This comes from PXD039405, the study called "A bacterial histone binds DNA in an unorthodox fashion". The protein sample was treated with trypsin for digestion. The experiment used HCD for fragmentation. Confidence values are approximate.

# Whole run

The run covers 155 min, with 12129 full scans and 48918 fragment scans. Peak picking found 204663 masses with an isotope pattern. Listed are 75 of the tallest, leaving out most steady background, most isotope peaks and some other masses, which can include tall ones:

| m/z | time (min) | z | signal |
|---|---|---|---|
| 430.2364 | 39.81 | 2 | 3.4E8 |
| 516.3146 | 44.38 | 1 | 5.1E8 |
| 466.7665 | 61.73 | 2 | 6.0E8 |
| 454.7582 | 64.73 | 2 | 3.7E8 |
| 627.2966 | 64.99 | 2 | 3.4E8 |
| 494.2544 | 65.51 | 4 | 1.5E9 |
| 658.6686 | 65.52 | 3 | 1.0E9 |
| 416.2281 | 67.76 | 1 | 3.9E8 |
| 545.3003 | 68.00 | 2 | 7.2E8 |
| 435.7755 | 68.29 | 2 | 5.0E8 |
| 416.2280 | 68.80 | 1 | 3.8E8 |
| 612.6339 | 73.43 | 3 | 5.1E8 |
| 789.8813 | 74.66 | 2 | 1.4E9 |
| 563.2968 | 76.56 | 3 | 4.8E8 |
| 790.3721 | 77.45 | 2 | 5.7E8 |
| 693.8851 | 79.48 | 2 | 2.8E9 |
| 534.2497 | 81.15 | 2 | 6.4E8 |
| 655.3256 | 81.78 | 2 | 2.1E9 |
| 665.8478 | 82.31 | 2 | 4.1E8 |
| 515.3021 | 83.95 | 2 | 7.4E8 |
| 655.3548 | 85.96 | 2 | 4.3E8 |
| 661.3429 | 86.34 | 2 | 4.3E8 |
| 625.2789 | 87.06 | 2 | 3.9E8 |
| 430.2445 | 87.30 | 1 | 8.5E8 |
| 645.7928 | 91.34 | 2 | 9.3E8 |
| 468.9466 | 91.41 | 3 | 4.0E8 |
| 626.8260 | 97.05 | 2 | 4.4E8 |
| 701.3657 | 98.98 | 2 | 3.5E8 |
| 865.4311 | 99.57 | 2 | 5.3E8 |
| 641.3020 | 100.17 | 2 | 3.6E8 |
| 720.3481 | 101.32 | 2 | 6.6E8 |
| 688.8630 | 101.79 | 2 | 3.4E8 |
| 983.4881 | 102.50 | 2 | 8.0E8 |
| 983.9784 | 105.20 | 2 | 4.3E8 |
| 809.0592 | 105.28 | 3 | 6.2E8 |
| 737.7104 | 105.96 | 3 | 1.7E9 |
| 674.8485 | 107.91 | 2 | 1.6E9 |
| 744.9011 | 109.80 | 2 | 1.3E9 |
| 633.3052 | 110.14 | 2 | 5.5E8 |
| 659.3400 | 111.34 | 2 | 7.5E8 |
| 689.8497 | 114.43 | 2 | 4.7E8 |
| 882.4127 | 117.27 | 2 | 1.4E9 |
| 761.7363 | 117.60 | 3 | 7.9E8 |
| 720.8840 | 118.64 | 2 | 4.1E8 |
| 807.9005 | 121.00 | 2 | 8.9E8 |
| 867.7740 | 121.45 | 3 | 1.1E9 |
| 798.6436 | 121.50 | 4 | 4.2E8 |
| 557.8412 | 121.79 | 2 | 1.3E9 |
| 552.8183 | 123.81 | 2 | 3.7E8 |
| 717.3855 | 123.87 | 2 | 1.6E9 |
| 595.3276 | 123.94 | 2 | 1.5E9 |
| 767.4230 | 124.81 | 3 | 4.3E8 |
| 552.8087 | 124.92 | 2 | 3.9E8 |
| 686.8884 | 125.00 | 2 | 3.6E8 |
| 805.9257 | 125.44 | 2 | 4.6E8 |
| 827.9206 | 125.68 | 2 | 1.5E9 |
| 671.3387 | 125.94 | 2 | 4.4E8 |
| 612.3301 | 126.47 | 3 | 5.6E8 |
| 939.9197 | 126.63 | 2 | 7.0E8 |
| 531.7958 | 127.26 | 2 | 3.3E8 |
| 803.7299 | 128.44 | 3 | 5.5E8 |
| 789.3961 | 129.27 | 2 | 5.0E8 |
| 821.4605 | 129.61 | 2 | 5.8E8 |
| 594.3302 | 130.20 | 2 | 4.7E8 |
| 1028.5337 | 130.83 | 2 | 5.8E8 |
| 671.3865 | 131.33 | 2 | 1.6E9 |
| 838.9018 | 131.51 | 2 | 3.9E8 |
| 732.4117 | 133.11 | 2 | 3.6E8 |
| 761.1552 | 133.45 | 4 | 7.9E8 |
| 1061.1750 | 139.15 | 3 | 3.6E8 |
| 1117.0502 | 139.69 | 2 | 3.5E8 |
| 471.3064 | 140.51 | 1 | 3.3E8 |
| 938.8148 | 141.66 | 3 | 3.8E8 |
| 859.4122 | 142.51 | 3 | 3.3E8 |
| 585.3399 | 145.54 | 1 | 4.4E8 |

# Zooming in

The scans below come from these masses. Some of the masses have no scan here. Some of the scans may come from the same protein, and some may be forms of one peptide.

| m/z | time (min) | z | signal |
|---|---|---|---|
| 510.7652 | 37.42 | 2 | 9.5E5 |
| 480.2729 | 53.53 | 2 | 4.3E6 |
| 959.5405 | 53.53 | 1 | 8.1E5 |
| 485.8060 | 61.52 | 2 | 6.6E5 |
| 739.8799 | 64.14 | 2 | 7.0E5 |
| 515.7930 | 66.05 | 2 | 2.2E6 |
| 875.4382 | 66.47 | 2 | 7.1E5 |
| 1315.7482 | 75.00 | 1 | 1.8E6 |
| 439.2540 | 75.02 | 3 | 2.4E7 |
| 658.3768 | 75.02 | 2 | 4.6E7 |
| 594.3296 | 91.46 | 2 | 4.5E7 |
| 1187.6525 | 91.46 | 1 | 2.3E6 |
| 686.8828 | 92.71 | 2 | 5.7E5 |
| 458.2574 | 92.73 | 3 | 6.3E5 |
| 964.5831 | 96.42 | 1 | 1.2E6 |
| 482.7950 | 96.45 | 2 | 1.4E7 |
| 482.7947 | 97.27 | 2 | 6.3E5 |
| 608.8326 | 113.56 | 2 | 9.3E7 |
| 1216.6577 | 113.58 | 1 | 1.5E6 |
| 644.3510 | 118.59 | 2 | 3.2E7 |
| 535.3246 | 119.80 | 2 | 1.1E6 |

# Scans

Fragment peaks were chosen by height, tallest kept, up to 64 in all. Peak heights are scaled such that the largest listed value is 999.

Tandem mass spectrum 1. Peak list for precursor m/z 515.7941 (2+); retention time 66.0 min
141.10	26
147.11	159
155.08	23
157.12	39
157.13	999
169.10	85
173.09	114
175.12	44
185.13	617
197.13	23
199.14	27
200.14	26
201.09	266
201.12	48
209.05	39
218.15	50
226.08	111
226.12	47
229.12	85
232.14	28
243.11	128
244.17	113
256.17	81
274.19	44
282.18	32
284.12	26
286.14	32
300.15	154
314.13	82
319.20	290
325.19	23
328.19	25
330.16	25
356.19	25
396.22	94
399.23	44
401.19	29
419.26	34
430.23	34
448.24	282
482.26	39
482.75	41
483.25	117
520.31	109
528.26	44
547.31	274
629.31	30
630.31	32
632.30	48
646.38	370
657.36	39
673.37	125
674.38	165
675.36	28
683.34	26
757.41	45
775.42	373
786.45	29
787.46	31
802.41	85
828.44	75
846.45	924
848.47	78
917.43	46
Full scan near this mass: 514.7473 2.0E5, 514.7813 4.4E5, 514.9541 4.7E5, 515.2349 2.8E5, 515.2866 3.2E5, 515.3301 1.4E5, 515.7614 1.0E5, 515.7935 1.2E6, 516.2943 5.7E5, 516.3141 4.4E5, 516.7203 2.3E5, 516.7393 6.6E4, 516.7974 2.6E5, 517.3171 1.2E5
Candidates:
#1 ALAEVVETAK 99%
Fragment assignments:
157.13	a2
846.45	y8
185.13	b2
775.42	y7
646.38	y6
319.20	y3
448.24	y4
547.31	y5
201.09	internal-AE
147.11	y1
300.15	internal-AEV
173.09	internal-TA
229.12	internal-EV
256.17	b3
828.44	y8-18
218.15	y2
201.12	y2-17
757.41	y7-18
399.23	internal-AEVV
430.23	y4-18
199.14	internal-VV
200.14	y2-18
330.16	internal-VET
328.19	internal-EVV
155.08	internal-TA-18

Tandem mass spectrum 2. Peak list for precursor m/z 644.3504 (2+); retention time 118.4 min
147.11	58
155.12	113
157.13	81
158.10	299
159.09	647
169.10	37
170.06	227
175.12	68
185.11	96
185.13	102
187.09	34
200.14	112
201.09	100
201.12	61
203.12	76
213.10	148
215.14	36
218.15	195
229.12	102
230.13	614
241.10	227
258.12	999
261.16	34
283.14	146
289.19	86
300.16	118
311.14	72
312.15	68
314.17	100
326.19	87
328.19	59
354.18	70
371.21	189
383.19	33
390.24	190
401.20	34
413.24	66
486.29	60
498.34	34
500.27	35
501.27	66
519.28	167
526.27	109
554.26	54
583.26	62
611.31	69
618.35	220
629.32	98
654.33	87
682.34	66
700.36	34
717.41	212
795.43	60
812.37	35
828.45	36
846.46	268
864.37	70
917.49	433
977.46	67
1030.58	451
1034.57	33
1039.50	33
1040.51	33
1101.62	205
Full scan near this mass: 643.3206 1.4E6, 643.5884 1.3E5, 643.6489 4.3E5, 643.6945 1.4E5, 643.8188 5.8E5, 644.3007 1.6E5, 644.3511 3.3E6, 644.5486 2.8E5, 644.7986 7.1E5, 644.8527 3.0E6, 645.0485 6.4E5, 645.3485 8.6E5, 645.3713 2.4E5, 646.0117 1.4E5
Candidates:
#1 WALAEVVETAKA 99%
Fragment assignments:
258.12	b2
159.09	Imm-W
230.13	a2
1030.58	y10
917.49	y9
846.46	y8
618.35	y6
717.41	y7
1101.62	y11
218.15	y2
390.24	y4
371.21	b3
519.28	y5
300.16	internal-AEV
200.14	y2-18
185.13	internal-AL
229.12	internal-EV
201.09	internal-AE
314.17	internal-LAE
289.19	y3
157.13	internal-AL-28
501.27	y5-18
413.24	internal-LAEV
201.12	y2-17
328.19	internal-EVV
828.45	y8-18
401.20	internal-VETA

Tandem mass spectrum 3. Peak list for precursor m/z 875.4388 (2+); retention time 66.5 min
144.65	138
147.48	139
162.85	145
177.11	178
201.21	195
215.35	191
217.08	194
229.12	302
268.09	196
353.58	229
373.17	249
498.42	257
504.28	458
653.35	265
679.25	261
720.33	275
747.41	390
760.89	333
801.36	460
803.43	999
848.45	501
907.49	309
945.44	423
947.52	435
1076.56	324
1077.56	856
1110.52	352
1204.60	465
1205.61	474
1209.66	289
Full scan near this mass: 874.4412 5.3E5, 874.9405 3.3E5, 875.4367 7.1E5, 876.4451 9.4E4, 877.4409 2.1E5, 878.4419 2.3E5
Candidates: unidentified

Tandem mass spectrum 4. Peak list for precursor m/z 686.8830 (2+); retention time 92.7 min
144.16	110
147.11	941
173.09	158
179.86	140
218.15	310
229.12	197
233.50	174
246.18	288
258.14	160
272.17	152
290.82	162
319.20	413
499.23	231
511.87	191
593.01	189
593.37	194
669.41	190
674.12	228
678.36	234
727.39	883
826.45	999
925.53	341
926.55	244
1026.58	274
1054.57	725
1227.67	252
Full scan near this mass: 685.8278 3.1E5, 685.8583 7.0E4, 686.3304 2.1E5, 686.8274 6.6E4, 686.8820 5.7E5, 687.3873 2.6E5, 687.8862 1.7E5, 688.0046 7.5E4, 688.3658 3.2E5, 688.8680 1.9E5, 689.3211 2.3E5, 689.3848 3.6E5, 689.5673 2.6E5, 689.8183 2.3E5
Compared with scan 1, the neutral mass is about 342.18 Da heavier. Recurring here: that scan's y1, y2 and y3.
Candidates:
#1 RWALAEVVETAK 99%
Fragment assignments:
826.45	b7
147.11	y1
727.39	b6
1054.57	b9
319.20	y3
925.53	b8
218.15	y2
678.36	p-17(2+)
229.12	internal-EV
173.09	internal-TA

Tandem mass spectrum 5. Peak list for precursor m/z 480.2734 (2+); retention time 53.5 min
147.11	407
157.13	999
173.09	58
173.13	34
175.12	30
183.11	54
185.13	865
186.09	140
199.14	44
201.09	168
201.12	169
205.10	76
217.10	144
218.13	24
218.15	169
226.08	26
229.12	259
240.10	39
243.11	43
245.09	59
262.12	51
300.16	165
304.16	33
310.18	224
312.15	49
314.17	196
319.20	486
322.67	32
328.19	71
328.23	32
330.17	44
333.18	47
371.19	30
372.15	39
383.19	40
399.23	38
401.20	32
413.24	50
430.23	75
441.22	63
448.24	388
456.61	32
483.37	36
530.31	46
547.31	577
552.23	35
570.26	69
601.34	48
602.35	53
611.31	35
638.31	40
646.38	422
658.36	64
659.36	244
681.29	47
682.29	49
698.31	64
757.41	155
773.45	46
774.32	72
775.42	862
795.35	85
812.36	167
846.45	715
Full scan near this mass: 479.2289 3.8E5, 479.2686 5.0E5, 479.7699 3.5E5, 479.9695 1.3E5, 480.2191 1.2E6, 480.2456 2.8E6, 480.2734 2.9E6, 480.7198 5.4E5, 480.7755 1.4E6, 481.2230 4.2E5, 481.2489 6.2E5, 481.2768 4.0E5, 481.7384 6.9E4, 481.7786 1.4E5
Against scan 1, the neutral mass is about 71.04 Da lighter. Recurring here: that scan's y1, y2, y3, y4, y5, y6, y7 and y8. Moved by the same mass: that scan's b3 to 185.13 (b2 here).
Candidates:
#1 LAEVVETAK 99%
Fragment assignments:
157.13	a2
185.13	b2
775.42	y7
846.45	y8
547.31	y5
319.20	y3
646.38	y6
147.11	y1
448.24	y4
229.12	internal-EV
310.18	internal-EVV-18
314.17	b3
218.15	y2
201.12	y2-17
201.09	internal-AE
300.16	internal-AEV
757.41	y7-18
430.23	y4-18
328.19	internal-EVV
173.09	internal-TA
413.24	b4
312.15	internal-VET-18
330.17	internal-VET
199.14	internal-VV
399.23	internal-AEVV
401.20	internal-VETA

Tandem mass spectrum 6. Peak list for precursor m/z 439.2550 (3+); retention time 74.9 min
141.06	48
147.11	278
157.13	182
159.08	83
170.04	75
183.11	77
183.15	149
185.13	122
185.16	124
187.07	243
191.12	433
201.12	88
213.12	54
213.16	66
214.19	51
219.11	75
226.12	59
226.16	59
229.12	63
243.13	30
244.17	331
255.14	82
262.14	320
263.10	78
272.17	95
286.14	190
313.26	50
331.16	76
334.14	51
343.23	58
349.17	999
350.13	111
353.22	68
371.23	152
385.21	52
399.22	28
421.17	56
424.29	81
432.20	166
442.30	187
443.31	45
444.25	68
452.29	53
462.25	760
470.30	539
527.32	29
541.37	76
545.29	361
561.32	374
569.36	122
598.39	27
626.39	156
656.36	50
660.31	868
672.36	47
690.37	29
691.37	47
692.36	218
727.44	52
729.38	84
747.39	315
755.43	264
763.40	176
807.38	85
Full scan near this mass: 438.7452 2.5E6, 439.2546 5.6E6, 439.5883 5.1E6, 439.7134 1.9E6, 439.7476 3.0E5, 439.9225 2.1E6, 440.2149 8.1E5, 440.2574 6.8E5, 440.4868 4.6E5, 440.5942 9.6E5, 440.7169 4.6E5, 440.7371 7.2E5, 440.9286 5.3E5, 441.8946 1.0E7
Candidates:
#1 KIEVVGEVISDK 99%
Fragment assignments:
349.17	y3
462.25	y4
470.30	b4
561.32	y5
262.14	y2
747.39	y7
147.11	y1
755.43	b7
187.07	internal-GE
286.14	internal-VGE
442.30	a4
626.39	b6
371.23	b3
185.16	internal-VI-28
569.36	b5
201.12	internal-IS
729.38	y7-18
159.08	internal-GE-28
183.11	internal-IS-18
541.37	a5
331.16	y3-18
353.22	b3-18
444.25	y4-18
213.16	internal-VI
229.12	internal-EV
343.23	a3
452.29	b4-18
385.21	internal-EVVG
727.44	a7
214.19	a2
672.36	y6-18
243.13	internal-IE
690.37	y6
399.22	internal-GEVI
598.39	a6

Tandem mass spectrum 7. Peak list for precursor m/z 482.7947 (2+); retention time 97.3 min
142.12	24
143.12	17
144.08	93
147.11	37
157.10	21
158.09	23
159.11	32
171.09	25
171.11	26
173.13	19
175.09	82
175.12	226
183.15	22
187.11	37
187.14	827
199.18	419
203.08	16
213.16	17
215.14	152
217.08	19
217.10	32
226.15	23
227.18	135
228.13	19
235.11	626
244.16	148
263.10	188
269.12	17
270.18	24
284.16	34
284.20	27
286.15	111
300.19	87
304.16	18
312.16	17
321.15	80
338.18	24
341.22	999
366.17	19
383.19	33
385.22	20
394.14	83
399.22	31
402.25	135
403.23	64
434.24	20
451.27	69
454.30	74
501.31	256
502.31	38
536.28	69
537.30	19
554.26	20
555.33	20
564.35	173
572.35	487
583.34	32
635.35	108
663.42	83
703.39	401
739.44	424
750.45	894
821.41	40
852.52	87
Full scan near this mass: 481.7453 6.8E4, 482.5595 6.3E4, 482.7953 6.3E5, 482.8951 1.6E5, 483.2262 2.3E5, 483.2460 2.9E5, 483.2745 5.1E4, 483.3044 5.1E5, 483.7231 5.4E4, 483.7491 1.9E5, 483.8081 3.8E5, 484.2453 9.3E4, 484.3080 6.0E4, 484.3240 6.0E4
Candidates:
#1 TISVLIYR 99%
Fragment assignments:
750.45	y6
187.14	a2
175.12	y1
564.35	y4
215.14	b2
300.19	internal-ISV
663.42	y5
321.15	y2-17
451.27	y3
284.16	b3-18
338.18	y2
158.09	y1-17
434.24	y3-17
Apparently also in the isolation window: DFMAVVQR [z=2] - b2 263.10, b3 394.14, y3 402.25, y4 501.31, y5 572.35, y6 703.39

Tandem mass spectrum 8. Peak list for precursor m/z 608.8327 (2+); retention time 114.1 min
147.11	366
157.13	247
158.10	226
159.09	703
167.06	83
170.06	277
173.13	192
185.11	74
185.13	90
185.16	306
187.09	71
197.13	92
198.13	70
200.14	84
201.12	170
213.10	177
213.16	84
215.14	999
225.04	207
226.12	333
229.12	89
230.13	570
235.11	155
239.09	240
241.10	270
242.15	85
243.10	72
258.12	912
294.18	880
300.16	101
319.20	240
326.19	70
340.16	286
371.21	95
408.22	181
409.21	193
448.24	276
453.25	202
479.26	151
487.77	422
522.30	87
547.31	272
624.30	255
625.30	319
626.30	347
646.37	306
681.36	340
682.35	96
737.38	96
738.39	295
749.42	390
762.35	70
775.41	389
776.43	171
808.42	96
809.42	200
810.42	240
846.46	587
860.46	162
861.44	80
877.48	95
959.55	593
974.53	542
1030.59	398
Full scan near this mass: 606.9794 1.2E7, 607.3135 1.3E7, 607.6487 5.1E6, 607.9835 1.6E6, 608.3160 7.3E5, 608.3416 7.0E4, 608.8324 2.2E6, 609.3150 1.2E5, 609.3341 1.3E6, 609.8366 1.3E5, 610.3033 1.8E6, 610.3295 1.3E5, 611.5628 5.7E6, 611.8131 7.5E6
Against scan 2, this peptide measures about 71.04 Da lighter. Shared peaks include scan 2's b2 and b3. Shifted by that mass: that scan's y2 to 147.11 (y1 here), y4 to 319.20 (y3 here), y5 to 448.24 (y4 here), y6 to 547.31 (y5 here), y7 to 646.37 (y6 here).
Candidates:
#1 WALAEVVETAK 99%
Fragment assignments:
258.12	b2
159.09	Imm-W
959.55	y9
846.46	y8
230.13	a2
1030.59	y10
775.41	y7
147.11	y1
646.37	y6
448.24	y4
547.31	y5
319.20	y3
201.12	y2-17
300.16	internal-AEV
371.21	b3
200.14	y2-18

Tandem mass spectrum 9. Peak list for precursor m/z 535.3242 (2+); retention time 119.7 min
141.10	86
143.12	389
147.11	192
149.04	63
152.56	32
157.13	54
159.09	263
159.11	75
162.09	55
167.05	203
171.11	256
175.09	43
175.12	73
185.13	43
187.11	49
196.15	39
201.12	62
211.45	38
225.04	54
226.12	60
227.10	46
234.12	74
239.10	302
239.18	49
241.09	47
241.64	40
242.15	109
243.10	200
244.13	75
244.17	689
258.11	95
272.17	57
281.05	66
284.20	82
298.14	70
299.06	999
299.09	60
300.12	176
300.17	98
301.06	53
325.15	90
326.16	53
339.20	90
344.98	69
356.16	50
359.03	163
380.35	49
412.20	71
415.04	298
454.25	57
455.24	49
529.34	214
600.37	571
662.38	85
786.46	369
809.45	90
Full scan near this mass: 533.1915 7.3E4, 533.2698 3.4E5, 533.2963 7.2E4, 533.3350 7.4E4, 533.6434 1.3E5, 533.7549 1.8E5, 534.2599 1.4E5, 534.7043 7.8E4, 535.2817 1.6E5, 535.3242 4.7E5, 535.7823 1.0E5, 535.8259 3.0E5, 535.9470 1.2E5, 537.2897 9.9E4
Candidates:
#1 GLLWAATLPK 75%
#2 GIIWAATLPK 25%
Mass alone cannot separate the I and L versions.
Fragment assignments for the first candidate:
244.17	y2
600.37	y6
143.12	a2
786.46	y7
159.09	Imm-W
171.11	b2
529.34	y5
147.11	y1
284.20	b3
244.13	internal-AAT
226.12	internal-AAT-18

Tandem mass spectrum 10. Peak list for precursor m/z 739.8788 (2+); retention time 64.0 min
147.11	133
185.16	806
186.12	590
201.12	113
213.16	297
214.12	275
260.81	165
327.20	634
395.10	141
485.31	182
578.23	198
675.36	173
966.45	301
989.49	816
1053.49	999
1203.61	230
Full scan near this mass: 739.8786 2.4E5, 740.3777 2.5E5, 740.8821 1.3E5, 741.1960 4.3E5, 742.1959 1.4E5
Candidates:
#1 IVNVSSGM(+15.99)AQLSEK 99%
Fragment assignments:
1053.49	y10
185.16	a2
327.20	b3
186.12	internal-VN-28
966.45	y9
213.16	b2
214.12	internal-VN
1203.61	b12
675.36	y6
147.11	y1
201.12	internal-LS

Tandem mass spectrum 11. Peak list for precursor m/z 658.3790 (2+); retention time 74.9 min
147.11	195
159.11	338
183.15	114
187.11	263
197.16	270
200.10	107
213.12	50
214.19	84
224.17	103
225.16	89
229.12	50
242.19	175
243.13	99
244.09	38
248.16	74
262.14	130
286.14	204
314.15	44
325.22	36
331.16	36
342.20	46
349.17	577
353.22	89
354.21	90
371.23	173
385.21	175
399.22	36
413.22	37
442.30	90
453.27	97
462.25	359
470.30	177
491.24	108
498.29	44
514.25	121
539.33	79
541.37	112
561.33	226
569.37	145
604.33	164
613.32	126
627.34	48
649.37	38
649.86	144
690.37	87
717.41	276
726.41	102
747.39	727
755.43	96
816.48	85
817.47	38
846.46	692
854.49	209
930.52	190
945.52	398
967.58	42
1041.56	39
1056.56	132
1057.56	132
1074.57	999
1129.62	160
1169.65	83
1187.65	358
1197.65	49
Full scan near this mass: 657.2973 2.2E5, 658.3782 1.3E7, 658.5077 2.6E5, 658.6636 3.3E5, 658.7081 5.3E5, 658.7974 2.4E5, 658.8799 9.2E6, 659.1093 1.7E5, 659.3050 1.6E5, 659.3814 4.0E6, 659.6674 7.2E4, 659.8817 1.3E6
The same neutral mass as scan 6, in a different charge state and at about the same time. Recurring here: that scan's b7, y1, y2, y3, y4, y5, y6 and y7.
Candidates:
#1 KIEVVGEVISDK 99%
Fragment assignments:
1074.57	y10
747.39	y7
846.46	y8
349.17	y3
945.52	y9
462.25	y4
1187.65	y11
561.33	y5
854.49	b8
286.14	internal-VGE
147.11	y1
470.30	b4
242.19	b2
385.21	internal-EVVG
371.23	b3
569.37	b5
649.86	p-17(2+)
1056.56	y10-18
1057.56	y10-18+i
262.14	y2
541.37	a5
224.17	b2-18
243.13	internal-IE
453.27	b4-17
755.43	b7
442.30	a4
354.21	b3-17
353.22	b3-18
225.16	b2-17
690.37	y6
214.19	a2
1169.65	b11
229.12	internal-EV
342.20	internal-IEV
967.58	b9
649.37	p-18(2+)
331.16	y3-18
399.22	internal-GEVI

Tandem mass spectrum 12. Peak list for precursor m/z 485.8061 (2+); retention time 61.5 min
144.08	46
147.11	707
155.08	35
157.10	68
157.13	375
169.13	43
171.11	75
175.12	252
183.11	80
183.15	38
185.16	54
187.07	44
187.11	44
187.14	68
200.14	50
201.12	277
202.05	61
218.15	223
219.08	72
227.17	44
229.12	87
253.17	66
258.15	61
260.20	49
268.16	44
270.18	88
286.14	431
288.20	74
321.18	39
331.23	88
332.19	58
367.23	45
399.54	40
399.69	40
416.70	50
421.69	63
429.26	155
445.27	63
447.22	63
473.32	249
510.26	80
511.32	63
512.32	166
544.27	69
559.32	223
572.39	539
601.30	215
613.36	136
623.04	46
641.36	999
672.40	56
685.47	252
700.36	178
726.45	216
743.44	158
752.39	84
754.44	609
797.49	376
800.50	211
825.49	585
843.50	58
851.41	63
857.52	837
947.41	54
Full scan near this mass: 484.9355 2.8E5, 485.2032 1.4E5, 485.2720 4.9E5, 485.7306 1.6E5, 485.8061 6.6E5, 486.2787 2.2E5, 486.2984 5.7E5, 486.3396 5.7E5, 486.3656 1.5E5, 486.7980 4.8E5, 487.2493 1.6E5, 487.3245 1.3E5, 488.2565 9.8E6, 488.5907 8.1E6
Candidates:
#1 IGDIVK(+57.02)IR 90%
Fragment assignments:
857.52	y7
572.39	y4
286.14	b3
685.47	y5
175.12	y1
473.32	y3
800.50	y6
429.26	y7(2+)
171.11	b2
288.20	y2
258.15	a3

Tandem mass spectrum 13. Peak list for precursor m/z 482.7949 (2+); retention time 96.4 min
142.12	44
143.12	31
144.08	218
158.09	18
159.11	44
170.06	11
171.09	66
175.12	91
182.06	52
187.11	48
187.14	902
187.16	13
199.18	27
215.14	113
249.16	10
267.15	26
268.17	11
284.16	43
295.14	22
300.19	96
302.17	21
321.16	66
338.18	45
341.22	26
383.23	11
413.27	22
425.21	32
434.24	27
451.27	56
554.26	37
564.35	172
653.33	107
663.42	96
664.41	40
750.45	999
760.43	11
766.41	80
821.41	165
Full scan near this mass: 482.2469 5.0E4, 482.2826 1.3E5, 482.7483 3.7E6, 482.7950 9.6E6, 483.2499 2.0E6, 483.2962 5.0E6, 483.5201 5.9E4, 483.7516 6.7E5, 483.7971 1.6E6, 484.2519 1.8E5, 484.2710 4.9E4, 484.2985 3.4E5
Same precursor as scan 7. Shared peaks include scan 7's b2, y1, y2, y3, y4, y5 and y6.
Candidates:
#1 TISVLIYR 99%
Fragment assignments:
750.45	y6
187.14	a2
564.35	y4
215.14	b2
663.42	y5
300.19	internal-ISV
175.12	y1
321.16	y2-17
451.27	y3
187.11	internal-SV
338.18	y2
159.11	internal-SV-28
284.16	b3-18
434.24	y3-17
413.27	internal-ISVL
302.17	b3
158.09	y1-17
383.23	b4-18

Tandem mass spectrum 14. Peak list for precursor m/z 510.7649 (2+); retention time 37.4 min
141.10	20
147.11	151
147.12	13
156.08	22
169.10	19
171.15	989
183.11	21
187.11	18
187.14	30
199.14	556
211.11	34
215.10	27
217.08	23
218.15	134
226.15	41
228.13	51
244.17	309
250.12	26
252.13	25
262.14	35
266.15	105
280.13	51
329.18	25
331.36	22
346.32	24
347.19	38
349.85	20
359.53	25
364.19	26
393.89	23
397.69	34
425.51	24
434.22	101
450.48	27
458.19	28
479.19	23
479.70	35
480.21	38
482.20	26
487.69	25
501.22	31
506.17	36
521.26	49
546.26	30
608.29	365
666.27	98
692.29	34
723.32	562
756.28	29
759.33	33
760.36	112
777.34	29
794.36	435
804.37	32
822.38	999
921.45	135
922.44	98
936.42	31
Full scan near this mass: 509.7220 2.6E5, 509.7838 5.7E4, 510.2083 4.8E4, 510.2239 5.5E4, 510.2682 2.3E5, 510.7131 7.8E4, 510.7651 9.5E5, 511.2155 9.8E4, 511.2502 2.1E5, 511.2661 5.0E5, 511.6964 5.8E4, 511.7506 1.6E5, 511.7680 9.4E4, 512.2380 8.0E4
Candidates:
#1 VVVDSSSEAK 99%
Fragment assignments:
822.38	y8
171.15	a2
723.32	y7
199.14	b2
608.29	y6
147.11	y1
921.45	y9
218.15	y2
434.22	y4
521.26	y5
347.19	y3
804.37	y8-18
215.10	internal-VD
329.18	y3-18
217.08	internal-SE
187.11	internal-VD-28

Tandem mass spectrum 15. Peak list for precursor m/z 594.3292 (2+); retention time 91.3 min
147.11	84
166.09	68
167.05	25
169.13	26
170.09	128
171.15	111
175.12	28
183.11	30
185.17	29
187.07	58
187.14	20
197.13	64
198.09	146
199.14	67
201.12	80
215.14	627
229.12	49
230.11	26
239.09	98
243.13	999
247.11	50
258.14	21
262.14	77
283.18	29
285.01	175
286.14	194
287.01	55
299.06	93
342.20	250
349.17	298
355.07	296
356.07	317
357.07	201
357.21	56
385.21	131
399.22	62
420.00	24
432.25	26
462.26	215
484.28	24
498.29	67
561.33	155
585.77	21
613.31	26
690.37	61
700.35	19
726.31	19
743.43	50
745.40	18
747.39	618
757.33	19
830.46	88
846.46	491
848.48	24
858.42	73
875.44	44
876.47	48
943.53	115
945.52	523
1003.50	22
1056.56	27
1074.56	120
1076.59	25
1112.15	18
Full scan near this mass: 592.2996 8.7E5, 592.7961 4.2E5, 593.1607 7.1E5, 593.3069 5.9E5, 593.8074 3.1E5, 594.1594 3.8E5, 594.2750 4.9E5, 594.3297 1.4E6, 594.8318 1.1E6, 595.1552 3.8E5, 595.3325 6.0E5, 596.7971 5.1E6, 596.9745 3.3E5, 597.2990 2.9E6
Relative to scan 6, the neutral mass is about 128.10 Da lighter. Recurring here: that scan's y1, y2, y3, y4, y5, y6 and y7. Moved by the same mass: scan 6's b3 to 243.13 (b2 here), b4 to 342.20 (b3 here), b6 to 498.29 (b5 here).
Candidates:
#1 IEVVGEVISDK 99%
Fragment assignments:
243.13	b2
215.14	a2
747.39	y7
945.52	y9
846.46	y8
349.17	y3
342.20	b3
462.26	y4
286.14	internal-VGE
561.33	y5
385.21	internal-EVVG
1074.56	y10
171.15	internal-VV-28
147.11	y1
201.12	internal-IS
262.14	y2
498.29	b5
199.14	internal-VV
399.22	internal-GEVI
690.37	y6
187.07	internal-GE
229.12	internal-EV
183.11	internal-IS-18
1056.56	y10-18

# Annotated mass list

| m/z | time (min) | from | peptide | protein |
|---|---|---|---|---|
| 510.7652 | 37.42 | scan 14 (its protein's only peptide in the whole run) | VVVDSSSEAK | Outer membrane protein beta-barrel domain-containing protein (Q6MIX8) (rests on one peptide) |
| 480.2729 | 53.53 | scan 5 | LAEVVETAK | rpsQ |
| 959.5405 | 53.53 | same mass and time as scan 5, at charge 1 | LAEVVETAK | rpsQ |
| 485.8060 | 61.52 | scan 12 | IGDIVK(+57.02)IR | rpsQ |
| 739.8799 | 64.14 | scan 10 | IVNVSSGM(+15.99)AQLSEK | atsC |
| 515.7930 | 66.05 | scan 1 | ALAEVVETAK | rpsQ |
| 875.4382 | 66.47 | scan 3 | not assigned | - |
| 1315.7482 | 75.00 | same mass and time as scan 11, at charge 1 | KIEVVGEVISDK | rpsQ |
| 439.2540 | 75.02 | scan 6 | KIEVVGEVISDK | rpsQ |
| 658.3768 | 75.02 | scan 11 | KIEVVGEVISDK | rpsQ |
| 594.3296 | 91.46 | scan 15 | IEVVGEVISDK | rpsQ |
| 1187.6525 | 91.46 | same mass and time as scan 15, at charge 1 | IEVVGEVISDK | rpsQ |
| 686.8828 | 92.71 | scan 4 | RWALAEVVETAK | rpsQ |
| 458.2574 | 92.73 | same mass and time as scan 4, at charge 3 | RWALAEVVETAK | rpsQ |
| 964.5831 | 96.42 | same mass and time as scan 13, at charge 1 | TISVLIYR | rpsQ |
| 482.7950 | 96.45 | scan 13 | TISVLIYR | rpsQ |
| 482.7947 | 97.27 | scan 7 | TISVLIYR | rpsQ |
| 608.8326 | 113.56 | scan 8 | WALAEVVETAK | rpsQ |
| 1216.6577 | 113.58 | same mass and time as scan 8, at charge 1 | WALAEVVETAK | rpsQ |
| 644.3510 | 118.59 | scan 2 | WALAEVVETAKA | rpsQ |
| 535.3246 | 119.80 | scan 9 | GLLWAATLPK (I or L uncertain) | atsC |

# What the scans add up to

- Scans 1, 2, 4, 5, 6, 7, 8, 11, 12, 13 and 15: 9 peptides of Small ribosomal subunit protein uS17 (rpsQ, Q6MJ23). These scans cover residues 10-21, 25-32, 60-67 and 77-89 of its 89 residues.
- Scans 9 and 10: 2 peptides of Short chain dehydrogenase (atsC, Q6MHI6). These scans cover residues 139-152 and 211-220 of its 236 residues.